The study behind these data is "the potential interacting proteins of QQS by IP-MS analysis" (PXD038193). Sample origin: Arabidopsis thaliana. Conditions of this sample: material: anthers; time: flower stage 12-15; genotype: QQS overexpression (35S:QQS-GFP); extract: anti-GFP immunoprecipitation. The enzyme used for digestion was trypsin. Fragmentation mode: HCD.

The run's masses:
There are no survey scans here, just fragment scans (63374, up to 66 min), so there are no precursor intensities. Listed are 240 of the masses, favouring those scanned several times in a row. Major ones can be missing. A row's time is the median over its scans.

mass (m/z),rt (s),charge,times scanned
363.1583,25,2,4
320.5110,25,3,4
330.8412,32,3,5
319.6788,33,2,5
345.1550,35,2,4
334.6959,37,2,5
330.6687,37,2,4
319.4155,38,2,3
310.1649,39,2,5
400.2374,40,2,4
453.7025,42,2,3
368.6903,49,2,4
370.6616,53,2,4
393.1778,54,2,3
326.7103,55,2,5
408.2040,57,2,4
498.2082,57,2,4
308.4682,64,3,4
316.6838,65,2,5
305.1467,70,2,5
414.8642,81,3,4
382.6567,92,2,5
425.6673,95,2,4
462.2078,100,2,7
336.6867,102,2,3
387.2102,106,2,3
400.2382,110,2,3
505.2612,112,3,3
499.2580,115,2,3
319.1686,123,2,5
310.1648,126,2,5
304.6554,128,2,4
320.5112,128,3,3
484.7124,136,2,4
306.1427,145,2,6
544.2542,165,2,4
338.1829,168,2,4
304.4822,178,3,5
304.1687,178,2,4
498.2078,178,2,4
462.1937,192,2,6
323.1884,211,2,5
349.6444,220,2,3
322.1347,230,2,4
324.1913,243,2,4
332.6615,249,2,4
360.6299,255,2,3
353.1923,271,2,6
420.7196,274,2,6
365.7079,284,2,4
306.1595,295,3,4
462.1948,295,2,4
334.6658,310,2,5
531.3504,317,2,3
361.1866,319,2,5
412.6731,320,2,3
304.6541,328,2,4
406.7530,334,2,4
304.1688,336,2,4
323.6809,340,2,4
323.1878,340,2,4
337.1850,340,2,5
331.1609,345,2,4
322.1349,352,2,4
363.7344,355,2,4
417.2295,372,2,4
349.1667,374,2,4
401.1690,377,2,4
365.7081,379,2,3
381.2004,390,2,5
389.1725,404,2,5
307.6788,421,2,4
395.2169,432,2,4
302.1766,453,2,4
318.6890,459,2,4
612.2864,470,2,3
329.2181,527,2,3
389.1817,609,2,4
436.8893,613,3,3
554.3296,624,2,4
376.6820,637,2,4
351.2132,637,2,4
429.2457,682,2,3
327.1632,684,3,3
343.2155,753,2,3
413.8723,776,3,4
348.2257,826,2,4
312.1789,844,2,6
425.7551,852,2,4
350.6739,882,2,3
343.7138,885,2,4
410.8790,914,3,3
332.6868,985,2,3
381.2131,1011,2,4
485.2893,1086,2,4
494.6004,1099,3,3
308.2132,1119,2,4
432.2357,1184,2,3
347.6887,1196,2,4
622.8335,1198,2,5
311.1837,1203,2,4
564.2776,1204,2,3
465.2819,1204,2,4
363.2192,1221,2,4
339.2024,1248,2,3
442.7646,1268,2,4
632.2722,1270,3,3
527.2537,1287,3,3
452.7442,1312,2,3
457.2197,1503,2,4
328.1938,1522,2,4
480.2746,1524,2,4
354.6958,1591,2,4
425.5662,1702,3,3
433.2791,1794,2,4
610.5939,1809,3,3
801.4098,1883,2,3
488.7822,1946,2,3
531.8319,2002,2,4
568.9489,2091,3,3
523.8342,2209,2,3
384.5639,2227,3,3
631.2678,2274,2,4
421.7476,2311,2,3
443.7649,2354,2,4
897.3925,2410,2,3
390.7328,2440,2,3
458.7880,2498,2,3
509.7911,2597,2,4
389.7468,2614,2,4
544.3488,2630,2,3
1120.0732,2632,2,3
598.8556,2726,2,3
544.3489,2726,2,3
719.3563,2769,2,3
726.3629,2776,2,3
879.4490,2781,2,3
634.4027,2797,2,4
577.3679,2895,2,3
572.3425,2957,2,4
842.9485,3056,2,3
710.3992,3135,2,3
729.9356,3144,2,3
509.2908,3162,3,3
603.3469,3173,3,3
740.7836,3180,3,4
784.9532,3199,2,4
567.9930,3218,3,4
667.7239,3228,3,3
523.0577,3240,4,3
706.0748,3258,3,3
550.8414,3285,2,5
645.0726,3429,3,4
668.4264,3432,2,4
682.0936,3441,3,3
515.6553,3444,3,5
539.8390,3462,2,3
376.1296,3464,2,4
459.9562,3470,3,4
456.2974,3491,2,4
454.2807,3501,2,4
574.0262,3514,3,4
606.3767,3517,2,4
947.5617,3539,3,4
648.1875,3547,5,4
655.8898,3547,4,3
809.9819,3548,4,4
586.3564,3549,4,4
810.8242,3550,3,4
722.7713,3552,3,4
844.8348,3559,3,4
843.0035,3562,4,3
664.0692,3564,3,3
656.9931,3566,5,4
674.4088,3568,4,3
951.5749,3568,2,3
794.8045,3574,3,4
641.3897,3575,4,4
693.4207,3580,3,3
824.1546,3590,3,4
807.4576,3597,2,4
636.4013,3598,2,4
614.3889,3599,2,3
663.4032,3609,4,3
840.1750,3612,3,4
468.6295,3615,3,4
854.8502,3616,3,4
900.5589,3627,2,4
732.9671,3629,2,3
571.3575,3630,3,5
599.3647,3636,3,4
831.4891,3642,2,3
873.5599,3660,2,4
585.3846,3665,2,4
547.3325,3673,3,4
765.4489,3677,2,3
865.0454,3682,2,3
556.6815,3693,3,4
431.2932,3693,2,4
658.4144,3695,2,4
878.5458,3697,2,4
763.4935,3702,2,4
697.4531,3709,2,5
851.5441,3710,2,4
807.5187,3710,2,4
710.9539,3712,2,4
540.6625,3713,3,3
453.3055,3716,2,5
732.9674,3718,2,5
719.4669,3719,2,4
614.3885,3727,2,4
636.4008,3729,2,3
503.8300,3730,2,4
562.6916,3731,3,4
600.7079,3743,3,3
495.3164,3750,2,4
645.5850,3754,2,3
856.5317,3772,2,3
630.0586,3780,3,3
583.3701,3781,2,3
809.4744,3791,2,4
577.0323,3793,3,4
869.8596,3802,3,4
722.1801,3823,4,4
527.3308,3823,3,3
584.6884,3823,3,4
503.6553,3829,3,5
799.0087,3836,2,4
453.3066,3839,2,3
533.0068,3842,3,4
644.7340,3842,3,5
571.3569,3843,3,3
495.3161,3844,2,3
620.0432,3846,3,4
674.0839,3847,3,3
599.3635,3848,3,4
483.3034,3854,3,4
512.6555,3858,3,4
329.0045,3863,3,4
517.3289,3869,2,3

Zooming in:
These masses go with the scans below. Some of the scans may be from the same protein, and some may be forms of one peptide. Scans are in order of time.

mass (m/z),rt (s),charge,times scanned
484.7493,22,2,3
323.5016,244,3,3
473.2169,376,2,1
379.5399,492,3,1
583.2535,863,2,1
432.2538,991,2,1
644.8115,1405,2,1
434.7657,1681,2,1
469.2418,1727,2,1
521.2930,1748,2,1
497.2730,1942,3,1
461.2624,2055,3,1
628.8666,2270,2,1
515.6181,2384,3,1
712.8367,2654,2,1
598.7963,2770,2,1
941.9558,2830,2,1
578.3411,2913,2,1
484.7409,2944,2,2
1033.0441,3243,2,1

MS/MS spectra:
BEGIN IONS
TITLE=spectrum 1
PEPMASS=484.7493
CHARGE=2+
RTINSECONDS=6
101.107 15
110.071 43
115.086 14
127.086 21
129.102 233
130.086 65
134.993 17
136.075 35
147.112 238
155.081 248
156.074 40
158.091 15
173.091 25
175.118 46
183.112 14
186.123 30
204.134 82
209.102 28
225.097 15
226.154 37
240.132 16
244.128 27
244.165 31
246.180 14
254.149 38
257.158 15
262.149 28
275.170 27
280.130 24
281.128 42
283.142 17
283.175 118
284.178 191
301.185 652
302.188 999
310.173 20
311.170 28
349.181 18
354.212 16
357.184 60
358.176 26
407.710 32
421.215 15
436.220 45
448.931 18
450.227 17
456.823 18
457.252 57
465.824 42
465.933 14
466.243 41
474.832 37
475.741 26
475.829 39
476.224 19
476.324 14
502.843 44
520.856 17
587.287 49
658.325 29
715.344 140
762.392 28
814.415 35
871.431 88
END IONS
Candidate sequences:
1. PGVGATHSSR | 0.99
From: Small ribosomal subunit protein uS19u (RPS15A, Q08112) (or a close relative)
Explained peaks:
m/z 175.12: y1
m/z 262.15: y2
m/z 349.18: y3
m/z 587.29: y5
m/z 658.33: y6
m/z 715.34: y7
m/z 358.18: y7^2+
m/z 814.42: y8
m/z 407.71: y8^2+
m/z 871.43: y9
m/z 436.22: y9^2+
m/z 155.08: b2
m/z 254.15: b3
m/z 311.17: b4
m/z 158.09: y1-NH3
m/z 127.09: a2
m/z 226.15: a3
m/z 283.18: a4
m/z 475.74: precursor-H2O^2+
m/z 110.07: imm(H)

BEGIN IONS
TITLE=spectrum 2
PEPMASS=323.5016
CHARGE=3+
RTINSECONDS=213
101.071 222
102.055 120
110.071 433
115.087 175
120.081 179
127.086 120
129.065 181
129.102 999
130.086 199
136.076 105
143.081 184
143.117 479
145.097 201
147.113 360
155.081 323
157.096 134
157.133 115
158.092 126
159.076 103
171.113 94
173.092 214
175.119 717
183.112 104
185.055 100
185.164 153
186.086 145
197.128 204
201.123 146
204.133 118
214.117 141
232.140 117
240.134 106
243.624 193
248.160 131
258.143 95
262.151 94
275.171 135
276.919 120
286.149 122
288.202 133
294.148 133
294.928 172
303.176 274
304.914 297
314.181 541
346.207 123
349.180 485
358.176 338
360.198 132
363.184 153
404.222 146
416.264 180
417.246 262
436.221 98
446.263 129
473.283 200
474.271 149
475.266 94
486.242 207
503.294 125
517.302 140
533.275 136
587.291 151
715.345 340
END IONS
Same neutral mass as scan 1, at another charge, but 3 min later. Shared peaks include scan 1's b2, y1, y2, y3, y5, y7, y7^2+ and y9^2+.
Candidate sequences:
1. PGVGATHSSR | 0.99
From: Small ribosomal subunit protein uS19u (RPS15A, Q08112) (or a close relative)
Explained peaks:
m/z 175.12: y1
m/z 262.15: y2
m/z 349.18: y3
m/z 486.24: y4
m/z 243.62: y4^2+
m/z 587.29: y5
m/z 294.15: y5^2+
m/z 715.35: y7
m/z 358.18: y7^2+
m/z 436.22: y9^2+
m/z 155.08: b2
m/z 158.09: y1-NH3
m/z 127.09: a2
m/z 214.12: GVG internal
m/z 110.07: imm(H)

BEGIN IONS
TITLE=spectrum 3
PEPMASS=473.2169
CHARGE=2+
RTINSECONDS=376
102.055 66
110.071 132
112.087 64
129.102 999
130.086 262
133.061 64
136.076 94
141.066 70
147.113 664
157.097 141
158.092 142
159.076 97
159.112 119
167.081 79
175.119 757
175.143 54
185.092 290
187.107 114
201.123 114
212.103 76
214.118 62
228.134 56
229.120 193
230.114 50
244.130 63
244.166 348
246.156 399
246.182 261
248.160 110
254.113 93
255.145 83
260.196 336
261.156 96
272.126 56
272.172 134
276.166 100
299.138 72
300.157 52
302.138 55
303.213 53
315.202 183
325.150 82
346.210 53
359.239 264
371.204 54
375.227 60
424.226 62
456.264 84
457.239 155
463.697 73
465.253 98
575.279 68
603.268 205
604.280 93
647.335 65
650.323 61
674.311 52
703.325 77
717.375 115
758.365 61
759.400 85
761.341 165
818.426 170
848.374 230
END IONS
Candidate sequences:
1. PSSAPSEDR | 0.99
From: Dihydrolipoyllysine-residue acetyltransferase component 2 of pyruvate dehydrogenase complex, mitochondrial (At3g13930, Q8RWN9)
Explained peaks:
m/z 175.12: y1
m/z 603.27: y5
m/z 302.14: y5^2+
m/z 674.31: y6
m/z 761.34: y7
m/z 848.37: y8
m/z 185.09: b2
m/z 272.13: b3
m/z 158.09: y1-NH3
m/z 167.08: b2-H2O
m/z 254.11: b3-H2O
m/z 325.15: b4-H2O
m/z 157.10: a2
m/z 244.13: a3
m/z 102.06: imm(E)
m/z 112.09: imm(R-NH3)

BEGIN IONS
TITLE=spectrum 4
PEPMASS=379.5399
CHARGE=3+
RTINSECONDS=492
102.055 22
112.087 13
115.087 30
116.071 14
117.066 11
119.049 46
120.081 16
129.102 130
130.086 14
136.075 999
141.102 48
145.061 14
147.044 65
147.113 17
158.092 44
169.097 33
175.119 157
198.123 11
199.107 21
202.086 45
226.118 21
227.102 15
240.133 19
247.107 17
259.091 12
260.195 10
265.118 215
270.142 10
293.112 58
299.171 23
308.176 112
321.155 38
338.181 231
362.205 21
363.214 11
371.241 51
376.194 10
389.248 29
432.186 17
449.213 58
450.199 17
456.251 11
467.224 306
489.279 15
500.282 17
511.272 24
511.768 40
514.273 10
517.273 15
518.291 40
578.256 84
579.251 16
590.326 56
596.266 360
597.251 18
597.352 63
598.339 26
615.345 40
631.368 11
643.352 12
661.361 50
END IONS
Candidate sequences:
1. PQGEKPEPVR | 0.75
From: Small ribosomal subunit protein uS19u (RPS15A, Q08112), if the peptide is right
Explained peaks:
m/z 175.12: y1
m/z 371.24: y3
m/z 500.28: y4
m/z 299.17: y5^2+
m/z 363.21: y6^2+
m/z 456.25: y8^2+
m/z 226.12: b2
m/z 158.09: y1-NH3
m/z 511.27: y9-H2O^2+
m/z 511.77: y9-NH3^2+
m/z 198.12: a2
m/z 102.06: imm(E)
m/z 112.09: imm(R-NH3)

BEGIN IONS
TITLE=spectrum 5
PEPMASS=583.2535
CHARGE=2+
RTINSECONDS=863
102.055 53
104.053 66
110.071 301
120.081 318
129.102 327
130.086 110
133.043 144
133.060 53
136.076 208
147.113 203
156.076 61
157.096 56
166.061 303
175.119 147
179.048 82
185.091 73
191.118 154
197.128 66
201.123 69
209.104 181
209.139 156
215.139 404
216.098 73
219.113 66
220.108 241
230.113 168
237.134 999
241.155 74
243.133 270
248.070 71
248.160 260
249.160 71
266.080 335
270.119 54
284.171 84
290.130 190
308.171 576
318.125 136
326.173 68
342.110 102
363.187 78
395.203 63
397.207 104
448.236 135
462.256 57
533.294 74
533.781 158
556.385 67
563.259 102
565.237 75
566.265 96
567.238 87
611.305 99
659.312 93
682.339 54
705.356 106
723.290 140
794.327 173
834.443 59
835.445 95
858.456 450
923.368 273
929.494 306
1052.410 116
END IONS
Candidate sequences:
1. IEEAC(cam)DLC(cam)R | 0.99
From: Nuclear pore complex protein NUP107 (NUP107, Q8L748)
Explained peaks:
m/z 175.12: y1
m/z 448.24: y3
m/z 563.26: y4
m/z 723.29: y5
m/z 794.33: y6
m/z 923.37: y7
m/z 1052.41: y8
m/z 243.13: b2
m/z 318.13: y2-NH3
m/z 215.14: a2
m/z 102.06: imm(E)
m/z 133.04: imm(C(cam))

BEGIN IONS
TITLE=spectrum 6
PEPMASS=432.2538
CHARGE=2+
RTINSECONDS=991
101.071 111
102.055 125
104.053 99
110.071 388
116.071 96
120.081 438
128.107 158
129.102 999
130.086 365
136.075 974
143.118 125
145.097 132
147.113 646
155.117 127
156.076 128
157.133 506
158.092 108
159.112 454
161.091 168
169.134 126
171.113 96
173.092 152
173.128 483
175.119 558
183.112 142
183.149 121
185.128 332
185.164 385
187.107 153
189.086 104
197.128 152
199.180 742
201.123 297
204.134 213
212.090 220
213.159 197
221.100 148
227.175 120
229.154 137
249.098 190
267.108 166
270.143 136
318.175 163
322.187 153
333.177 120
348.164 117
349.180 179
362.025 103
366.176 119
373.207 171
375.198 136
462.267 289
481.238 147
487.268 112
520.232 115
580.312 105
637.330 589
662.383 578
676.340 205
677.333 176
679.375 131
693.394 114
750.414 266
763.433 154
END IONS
Candidate sequences:
1. IIGVYNGK | 0.99
From: Small ribosomal subunit protein uS19u (RPS15A, Q08112) (or a close relative)
Explained peaks:
m/z 147.11: y1
m/z 204.13: y2
m/z 318.18: y3
m/z 481.24: y4
m/z 580.31: y5
m/z 637.33: y6
m/z 750.41: y7
m/z 227.18: b2
m/z 129.10: y1-H2O
m/z 130.09: y1-NH3
m/z 187.11: y2-NH3
m/z 199.18: a2
m/z 136.08: imm(Y)

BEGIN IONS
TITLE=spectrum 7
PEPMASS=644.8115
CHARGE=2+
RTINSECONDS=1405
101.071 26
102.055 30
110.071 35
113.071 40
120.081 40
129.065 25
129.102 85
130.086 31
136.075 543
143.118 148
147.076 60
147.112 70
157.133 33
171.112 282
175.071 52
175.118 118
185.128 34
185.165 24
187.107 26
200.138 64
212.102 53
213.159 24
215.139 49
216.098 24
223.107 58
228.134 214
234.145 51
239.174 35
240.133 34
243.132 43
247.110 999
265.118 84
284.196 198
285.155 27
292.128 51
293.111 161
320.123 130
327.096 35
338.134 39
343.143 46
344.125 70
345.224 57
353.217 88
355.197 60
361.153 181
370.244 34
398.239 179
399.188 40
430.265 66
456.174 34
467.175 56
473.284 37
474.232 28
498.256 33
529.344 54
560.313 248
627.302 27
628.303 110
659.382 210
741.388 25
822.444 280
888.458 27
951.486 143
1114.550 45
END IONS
Candidate sequences: unassigned

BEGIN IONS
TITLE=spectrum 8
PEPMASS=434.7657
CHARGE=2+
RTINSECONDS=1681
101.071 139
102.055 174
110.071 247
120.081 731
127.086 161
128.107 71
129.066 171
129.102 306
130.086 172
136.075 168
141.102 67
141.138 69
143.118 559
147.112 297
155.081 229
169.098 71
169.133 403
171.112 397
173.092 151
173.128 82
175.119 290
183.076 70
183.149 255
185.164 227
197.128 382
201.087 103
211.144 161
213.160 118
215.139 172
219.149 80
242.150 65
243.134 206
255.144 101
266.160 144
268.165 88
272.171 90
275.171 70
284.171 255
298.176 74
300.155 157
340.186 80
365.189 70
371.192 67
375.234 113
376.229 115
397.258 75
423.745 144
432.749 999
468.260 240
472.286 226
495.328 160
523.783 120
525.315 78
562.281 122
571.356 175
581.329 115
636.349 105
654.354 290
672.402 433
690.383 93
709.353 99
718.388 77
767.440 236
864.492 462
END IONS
Candidate sequences: unknown

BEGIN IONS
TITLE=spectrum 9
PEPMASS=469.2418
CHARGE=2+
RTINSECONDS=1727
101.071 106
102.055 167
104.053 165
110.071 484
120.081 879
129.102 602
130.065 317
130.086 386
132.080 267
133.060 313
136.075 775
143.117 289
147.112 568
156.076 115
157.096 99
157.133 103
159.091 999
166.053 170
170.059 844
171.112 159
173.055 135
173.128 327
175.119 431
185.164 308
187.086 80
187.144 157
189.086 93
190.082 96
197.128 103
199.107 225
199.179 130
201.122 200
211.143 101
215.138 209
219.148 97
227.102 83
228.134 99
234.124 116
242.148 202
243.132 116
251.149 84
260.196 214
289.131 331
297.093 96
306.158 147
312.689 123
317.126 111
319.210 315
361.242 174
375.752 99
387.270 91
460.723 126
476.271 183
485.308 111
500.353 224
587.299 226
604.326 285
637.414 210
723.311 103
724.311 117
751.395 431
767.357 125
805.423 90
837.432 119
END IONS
Candidate sequences:
1. WFQDTLK | 0.99
From: Uncharacterized protein (Q9FLB8)
Explained peaks:
m/z 147.11: y1
m/z 260.20: y2
m/z 361.24: y3
m/z 476.27: y4
m/z 604.33: y5
m/z 751.40: y6
m/z 129.10: y1-H2O
m/z 130.09: y1-NH3
m/z 587.30: y5-NH3
m/z 306.16: a2
m/z 460.72: precursor-NH3^2+
m/z 101.07: imm(Q)
m/z 120.08: imm(F)
m/z 159.09: imm(W)

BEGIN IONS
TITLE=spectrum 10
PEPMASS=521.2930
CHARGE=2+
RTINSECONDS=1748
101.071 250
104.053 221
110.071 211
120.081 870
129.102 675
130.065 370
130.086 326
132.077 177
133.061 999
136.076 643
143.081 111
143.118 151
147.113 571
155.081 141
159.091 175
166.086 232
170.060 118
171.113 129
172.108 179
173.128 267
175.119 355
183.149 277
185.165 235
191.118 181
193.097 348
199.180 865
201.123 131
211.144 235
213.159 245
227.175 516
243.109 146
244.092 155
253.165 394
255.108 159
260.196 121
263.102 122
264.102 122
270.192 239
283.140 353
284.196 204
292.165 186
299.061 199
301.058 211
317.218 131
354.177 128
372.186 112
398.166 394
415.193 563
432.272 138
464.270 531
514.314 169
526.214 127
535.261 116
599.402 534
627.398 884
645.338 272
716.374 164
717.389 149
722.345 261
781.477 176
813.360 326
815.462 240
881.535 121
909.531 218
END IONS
Candidate sequences:
1. IRPFLPGQN | 0.98
From: Kinesin-like protein KIN-14J (KIN14J, B3H6Z8)
Explained peaks:
m/z 133.06: y1
m/z 415.19: y4
m/z 270.19: b2
m/z 514.31: b4
m/z 627.40: b5
m/z 781.48: b7
m/z 909.53: b8
m/z 243.11: y2-H2O
m/z 244.09: y2-NH3
m/z 398.17: y4-NH3
m/z 253.17: b2-NH3
m/z 599.40: a5
m/z 881.54: a8
m/z 283.14: PGQ internal
m/z 101.07: imm(Q)
m/z 120.08: imm(F)

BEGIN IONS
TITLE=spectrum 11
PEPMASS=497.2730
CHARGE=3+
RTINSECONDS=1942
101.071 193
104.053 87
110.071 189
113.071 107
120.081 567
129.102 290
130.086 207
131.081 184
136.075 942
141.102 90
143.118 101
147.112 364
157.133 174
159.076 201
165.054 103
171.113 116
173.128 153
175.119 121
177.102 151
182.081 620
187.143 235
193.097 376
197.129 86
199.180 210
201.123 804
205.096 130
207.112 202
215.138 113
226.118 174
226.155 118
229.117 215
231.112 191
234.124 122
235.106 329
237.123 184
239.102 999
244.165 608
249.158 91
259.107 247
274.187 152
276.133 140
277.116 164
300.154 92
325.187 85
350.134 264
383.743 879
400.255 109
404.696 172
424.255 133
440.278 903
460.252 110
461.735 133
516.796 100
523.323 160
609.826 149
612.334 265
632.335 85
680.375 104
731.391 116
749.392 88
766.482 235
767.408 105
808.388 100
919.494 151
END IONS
Candidate sequences:
1. GTLDAIGLHPDGPVK | 0.95
2. GTLDAIGLHPDGVPK | 0.05
The peaks leave doubt about the order of one residue pair.
From: Protein-lysine N-methyltransferase AT9943_LOCUS4789 (AT9943_LOCUS4789, A0A7G2E4J1)
Explained peaks under the best match:
m/z 147.11: y1
m/z 400.26: y4
m/z 612.33: y6
m/z 749.39: y7
m/z 919.49: y9
m/z 460.25: y9^2+
m/z 516.80: y10^2+
m/z 609.83: y12^2+
m/z 159.08: b2
m/z 129.10: y1-H2O
m/z 130.09: y1-NH3
m/z 131.08: a2
m/z 244.17: a3
m/z 110.07: imm(H)

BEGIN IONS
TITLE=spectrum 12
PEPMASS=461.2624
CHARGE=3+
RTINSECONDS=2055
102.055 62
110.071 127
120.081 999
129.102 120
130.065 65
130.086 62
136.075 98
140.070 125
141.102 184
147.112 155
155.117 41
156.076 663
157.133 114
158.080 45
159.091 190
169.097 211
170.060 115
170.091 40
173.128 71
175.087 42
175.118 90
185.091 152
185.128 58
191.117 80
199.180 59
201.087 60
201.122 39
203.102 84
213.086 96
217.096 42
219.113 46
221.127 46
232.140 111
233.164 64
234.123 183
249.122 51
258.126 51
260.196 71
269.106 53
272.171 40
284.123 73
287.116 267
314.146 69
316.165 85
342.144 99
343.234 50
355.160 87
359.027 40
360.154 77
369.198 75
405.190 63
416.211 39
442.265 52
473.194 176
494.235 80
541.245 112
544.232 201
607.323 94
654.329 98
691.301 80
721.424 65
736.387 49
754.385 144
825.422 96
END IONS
Candidate sequences:
1. LAEFSISYKPVK | 0.55
From: Small ribosomal subunit protein uS19u (RPS15A, Q08112) (or a close relative), if the peptide is right
Explained peaks:
m/z 147.11: y1
m/z 343.23: y3
m/z 721.42: y6
m/z 185.13: b2
m/z 129.10: y1-H2O
m/z 130.09: y1-NH3
m/z 157.13: a2
m/z 102.06: imm(E)
m/z 120.08: imm(F)
m/z 136.08: imm(Y)

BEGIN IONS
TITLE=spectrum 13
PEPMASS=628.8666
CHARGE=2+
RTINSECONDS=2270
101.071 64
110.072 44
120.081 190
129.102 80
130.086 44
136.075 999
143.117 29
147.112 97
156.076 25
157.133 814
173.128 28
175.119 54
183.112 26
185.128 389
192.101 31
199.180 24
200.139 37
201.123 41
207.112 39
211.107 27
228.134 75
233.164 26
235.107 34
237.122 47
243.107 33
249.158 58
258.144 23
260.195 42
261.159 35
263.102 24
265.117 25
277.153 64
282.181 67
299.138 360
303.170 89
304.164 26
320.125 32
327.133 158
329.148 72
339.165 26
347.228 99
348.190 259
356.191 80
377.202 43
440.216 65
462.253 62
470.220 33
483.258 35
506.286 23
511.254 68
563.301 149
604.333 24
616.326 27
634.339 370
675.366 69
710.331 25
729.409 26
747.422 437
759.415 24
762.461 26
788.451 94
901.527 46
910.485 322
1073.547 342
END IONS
Candidate sequences:
1. LNQLLANITEK | 0.90
From: ARM repeat superfamily protein (Q9LHK2)
Explained peaks:
m/z 147.11: y1
m/z 377.20: y3
m/z 604.33: y5
m/z 675.37: y6
m/z 788.45: y7
m/z 901.53: y8
m/z 228.13: b2
m/z 356.19: b3
m/z 129.10: y1-H2O
m/z 130.09: y1-NH3
m/z 258.14: y2-H2O
m/z 211.11: b2-NH3
m/z 339.17: b3-NH3
m/z 200.14: a2
m/z 101.07: imm(Q)
Probable co-eluting peptide: AIYYLATDSLK/2 at m/z 629.34, with b2 185.13, y2 260.20, y3 347.23, b3 348.19, y4 462.25, b4 511.25, y5 563.30, y6 634.34, y7 747.42, y8 910.49, y9 1073.55

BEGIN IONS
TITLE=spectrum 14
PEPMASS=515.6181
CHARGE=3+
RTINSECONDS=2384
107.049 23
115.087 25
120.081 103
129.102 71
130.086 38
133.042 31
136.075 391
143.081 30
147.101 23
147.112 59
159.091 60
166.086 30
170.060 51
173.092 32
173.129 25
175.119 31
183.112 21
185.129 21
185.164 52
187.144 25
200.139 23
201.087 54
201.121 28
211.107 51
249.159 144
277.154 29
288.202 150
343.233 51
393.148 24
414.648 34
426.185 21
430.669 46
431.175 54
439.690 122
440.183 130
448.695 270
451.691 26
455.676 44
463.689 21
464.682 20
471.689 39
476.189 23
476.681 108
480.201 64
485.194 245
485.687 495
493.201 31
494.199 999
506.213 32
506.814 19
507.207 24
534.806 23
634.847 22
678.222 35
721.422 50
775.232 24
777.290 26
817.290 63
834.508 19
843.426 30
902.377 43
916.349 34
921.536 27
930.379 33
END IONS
Candidate sequences:
1. YLAEFSISYKPVK | 0.95
From: Small ribosomal subunit protein uS19u (RPS15A, Q08112) (or a close relative)
Explained peaks:
m/z 147.11: y1
m/z 343.23: y3
m/z 721.42: y6
m/z 834.51: y7
m/z 921.54: y8
m/z 534.81: y9^2+
m/z 634.85: y11^2+
m/z 277.15: b2
m/z 129.10: y1-H2O
m/z 130.09: y1-NH3
m/z 249.16: a2
m/z 120.08: imm(F)
m/z 136.08: imm(Y)

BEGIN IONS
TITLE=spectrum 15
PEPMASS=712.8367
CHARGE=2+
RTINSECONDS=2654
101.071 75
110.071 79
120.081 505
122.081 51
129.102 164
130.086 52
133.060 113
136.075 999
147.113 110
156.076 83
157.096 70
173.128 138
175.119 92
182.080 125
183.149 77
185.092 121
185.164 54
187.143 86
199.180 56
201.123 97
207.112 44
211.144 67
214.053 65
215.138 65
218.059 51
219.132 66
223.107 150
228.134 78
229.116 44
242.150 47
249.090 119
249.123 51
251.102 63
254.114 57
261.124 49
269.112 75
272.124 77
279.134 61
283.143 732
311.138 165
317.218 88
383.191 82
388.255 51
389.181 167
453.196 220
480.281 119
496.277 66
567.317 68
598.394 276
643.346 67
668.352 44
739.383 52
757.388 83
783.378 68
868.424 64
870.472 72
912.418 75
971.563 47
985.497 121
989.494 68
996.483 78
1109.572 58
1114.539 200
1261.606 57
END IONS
Candidate sequences:
1. YFEDLNYYGLK | 0.90
From: Kinesin-like protein KIN-14J (KIN14J, B3H6Z8)
Explained peaks:
m/z 147.11: y1
m/z 317.22: y3
m/z 480.28: y4
m/z 643.35: y5
m/z 757.39: y6
m/z 870.47: y7
m/z 985.50: y8
m/z 1114.54: y9
m/z 1261.61: y10
m/z 311.14: b2
m/z 129.10: y1-H2O
m/z 130.09: y1-NH3
m/z 283.14: a2
m/z 201.12: DL-CO internal
m/z 228.13: LN internal
m/z 229.12: DL internal
m/z 120.08: imm(F)
m/z 136.08: imm(Y)

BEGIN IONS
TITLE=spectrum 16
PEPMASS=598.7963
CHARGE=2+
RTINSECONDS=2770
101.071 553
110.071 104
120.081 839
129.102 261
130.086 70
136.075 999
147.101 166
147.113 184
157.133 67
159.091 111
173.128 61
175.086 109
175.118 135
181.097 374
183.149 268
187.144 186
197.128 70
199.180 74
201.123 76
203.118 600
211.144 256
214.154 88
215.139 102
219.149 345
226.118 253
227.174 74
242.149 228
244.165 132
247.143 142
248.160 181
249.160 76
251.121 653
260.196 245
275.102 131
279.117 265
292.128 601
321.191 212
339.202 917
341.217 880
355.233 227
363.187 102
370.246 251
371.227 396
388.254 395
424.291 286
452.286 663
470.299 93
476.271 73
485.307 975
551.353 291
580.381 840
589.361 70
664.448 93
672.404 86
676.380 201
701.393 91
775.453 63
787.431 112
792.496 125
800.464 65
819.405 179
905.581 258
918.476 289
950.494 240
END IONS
Candidate sequences:
1. FMVDDILDTK | 0.99
From: Protein-lysine N-methyltransferase AT9943_LOCUS4789 (AT9943_LOCUS4789, A0A7G2E4J1)
Explained peaks:
m/z 147.11: y1
m/z 248.16: y2
m/z 363.19: y3
m/z 476.27: y4
m/z 589.36: y5
m/z 819.41: y7
m/z 918.48: y8
m/z 279.12: b2
m/z 129.10: y1-H2O
m/z 130.09: y1-NH3
m/z 251.12: a2
m/z 120.08: imm(F)
Probable co-eluting peptide: YQIQIPLPPK/2 at m/z 598.85, with y2 244.17, b2 292.13, y3 341.22, y5 551.35, y7 792.50, y8 905.58

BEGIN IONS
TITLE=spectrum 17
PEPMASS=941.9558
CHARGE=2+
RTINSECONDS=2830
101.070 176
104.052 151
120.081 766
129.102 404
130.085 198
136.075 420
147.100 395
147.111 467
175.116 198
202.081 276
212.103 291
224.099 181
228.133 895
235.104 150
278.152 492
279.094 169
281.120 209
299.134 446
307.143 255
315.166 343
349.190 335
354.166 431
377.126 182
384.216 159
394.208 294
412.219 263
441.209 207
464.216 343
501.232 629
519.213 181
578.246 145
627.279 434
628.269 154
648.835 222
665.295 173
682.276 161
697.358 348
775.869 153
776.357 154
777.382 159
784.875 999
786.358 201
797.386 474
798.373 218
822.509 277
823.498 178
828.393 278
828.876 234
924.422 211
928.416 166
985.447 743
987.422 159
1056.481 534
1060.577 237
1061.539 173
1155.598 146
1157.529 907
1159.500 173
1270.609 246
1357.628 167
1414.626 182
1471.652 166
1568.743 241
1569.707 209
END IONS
Candidate sequences:
1. INSPGGSITAGMGIYDAMK | 0.99
From: Protein-lysine N-methyltransferase AT9943_LOCUS4789 (AT9943_LOCUS4789, A0A7G2E4J1)
Explained peaks:
m/z 147.11: y1
m/z 278.15: y2
m/z 349.19: y3
m/z 464.22: y4
m/z 627.28: y5
m/z 797.39: y7
m/z 928.42: y8
m/z 985.45: y9
m/z 1056.48: y10
m/z 1157.53: y11
m/z 1270.61: y12
m/z 1568.74: y16
m/z 784.88: y16^2+
m/z 828.39: y17^2+
m/z 228.13: b2
m/z 315.17: b3
m/z 412.22: b4
m/z 129.10: y1-H2O
m/z 130.09: y1-NH3
m/z 775.87: y16-H2O^2+
m/z 776.36: y16-NH3^2+
m/z 394.21: b4-H2O
m/z 202.08: NS internal
m/z 212.10: PGG internal
m/z 299.13: NSP internal
m/z 104.05: imm(M)
m/z 136.08: imm(Y)

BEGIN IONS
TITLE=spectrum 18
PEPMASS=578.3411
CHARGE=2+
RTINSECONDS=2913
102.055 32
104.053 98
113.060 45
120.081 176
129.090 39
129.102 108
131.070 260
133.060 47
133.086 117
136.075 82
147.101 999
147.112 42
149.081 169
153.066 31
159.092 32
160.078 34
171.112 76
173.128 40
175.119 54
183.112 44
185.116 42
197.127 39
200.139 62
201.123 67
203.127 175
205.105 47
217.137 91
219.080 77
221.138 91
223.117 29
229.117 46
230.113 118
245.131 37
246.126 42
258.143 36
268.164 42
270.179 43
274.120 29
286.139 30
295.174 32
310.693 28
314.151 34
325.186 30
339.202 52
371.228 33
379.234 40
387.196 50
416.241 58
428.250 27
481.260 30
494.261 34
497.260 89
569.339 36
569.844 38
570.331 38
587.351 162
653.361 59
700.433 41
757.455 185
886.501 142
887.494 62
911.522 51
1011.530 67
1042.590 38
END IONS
Candidate sequences:
1. LGVEGIGEILR | 0.99
From: ARM repeat superfamily protein (Q9LHK2)
Explained peaks:
m/z 175.12: y1
m/z 587.35: y5
m/z 700.43: y6
m/z 757.46: y7
m/z 379.23: y7^2+
m/z 886.50: y8
m/z 1042.59: y10
m/z 171.11: b2
m/z 270.18: b3
m/z 570.33: y5-NH3
m/z 102.06: imm(E)

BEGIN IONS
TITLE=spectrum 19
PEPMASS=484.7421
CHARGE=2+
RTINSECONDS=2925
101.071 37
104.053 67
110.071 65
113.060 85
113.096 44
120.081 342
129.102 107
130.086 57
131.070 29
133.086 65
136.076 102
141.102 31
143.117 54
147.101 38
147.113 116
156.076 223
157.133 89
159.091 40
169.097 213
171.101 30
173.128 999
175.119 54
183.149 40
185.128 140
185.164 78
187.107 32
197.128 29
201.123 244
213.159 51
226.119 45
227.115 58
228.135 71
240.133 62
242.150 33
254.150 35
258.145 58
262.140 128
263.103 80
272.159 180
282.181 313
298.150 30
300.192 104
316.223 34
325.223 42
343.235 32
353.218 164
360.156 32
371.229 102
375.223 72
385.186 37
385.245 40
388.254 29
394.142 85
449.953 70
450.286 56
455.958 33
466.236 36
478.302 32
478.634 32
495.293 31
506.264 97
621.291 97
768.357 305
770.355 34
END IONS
Candidate sequences:
1. SLFDMLDK | 0.99
From: Kinesin-like protein KIN-14J (KIN14J, B3H6Z8)
Explained peaks:
m/z 147.11: y1
m/z 262.14: y2
m/z 375.22: y3
m/z 506.26: y4
m/z 621.29: y5
m/z 768.36: y6
m/z 201.12: b2
m/z 129.10: y1-H2O
m/z 130.09: y1-NH3
m/z 173.13: a2
m/z 263.10: FD internal
m/z 360.16: DML internal
m/z 394.14: FDM internal
m/z 104.05: imm(M)
m/z 120.08: imm(F)

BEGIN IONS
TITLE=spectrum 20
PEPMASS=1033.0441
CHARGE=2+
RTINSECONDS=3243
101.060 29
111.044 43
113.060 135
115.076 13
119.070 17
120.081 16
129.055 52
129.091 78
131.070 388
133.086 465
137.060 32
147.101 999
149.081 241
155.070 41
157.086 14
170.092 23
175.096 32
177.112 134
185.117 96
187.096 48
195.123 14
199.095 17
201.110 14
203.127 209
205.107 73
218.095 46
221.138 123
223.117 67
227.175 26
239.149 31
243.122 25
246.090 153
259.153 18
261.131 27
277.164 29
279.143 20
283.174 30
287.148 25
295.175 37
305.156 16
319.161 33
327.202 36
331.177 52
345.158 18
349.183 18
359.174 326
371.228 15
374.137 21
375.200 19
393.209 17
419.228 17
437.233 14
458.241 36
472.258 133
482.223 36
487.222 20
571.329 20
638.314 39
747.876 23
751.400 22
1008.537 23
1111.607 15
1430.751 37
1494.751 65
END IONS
Candidate sequences: unassigned

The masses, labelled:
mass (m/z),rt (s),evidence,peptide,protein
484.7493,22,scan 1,PGVGATHSSR,RPS15A (or a close relative)
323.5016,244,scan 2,PGVGATHSSR,RPS15A (or a close relative)
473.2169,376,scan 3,PSSAPSEDR,At3g13930
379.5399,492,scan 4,PQGEKPEPVR (uncertain),"RPS15A, if the peptide is right"
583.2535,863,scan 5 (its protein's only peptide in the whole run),IEEAC(cam)DLC(cam)R,NUP107 (rests on one peptide)
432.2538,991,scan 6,IIGVYNGK,RPS15A (or a close relative)
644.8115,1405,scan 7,unassigned,-
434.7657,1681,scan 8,unassigned,-
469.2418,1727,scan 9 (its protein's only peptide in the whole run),WFQDTLK,Uncharacterized protein (Q9FLB8) (rests on one peptide)
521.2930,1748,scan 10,IRPFLPGQN,KIN14J
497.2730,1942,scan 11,GTLDAIGLHPDGPVK,Protein-lysine N-methyltransferase AT9943_LOCUS4789 (A0A7G2E4J1)
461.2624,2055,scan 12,LAEFSISYKPVK (uncertain),"RPS15A (or a close relative), if the peptide is right"
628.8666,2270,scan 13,LNQLLANITEK,ARM repeat superfamily protein (Q9LHK2)
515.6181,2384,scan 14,YLAEFSISYKPVK,RPS15A (or a close relative)
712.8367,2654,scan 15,YFEDLNYYGLK,KIN14J
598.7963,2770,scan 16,FMVDDILDTK,Protein-lysine N-methyltransferase AT9943_LOCUS4789 (A0A7G2E4J1)
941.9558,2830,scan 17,INSPGGSITAGMGIYDAMK,Protein-lysine N-methyltransferase AT9943_LOCUS4789 (A0A7G2E4J1)
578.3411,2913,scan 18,LGVEGIGEILR,ARM repeat superfamily protein (Q9LHK2)
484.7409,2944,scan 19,SLFDMLDK,KIN14J
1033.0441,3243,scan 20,unassigned,-

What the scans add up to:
- Scans 1, 2, 6 and 14: 3 peptides of Small ribosomal subunit protein uS19u (RPS15A, Q08112). These scans cover residues 100-107, 122-134 and 138-147 of its 152 residues. Each could also come from a close relative. Scans 4 and 12 may belong here too.
- Scans 10, 15 and 19: 3 peptides of Kinesin-like protein KIN-14J (KIN14J, B3H6Z8). These scans cover residues 208-215, 431-441 and 479-487 of its 1071 residues.
- Scans 11, 16 and 17: 3 peptides of Protein-lysine N-methyltransferase AT9943_LOCUS4789 (AT9943_LOCUS4789, A0A7G2E4J1). These scans cover residues 222-231, 243-257 and 444-462 of its 623 residues.
- Scans 13 and 18: 2 peptides of ARM repeat superfamily protein (Q9LHK2). These scans cover residues 758-768 and 784-794 of its 1213 residues.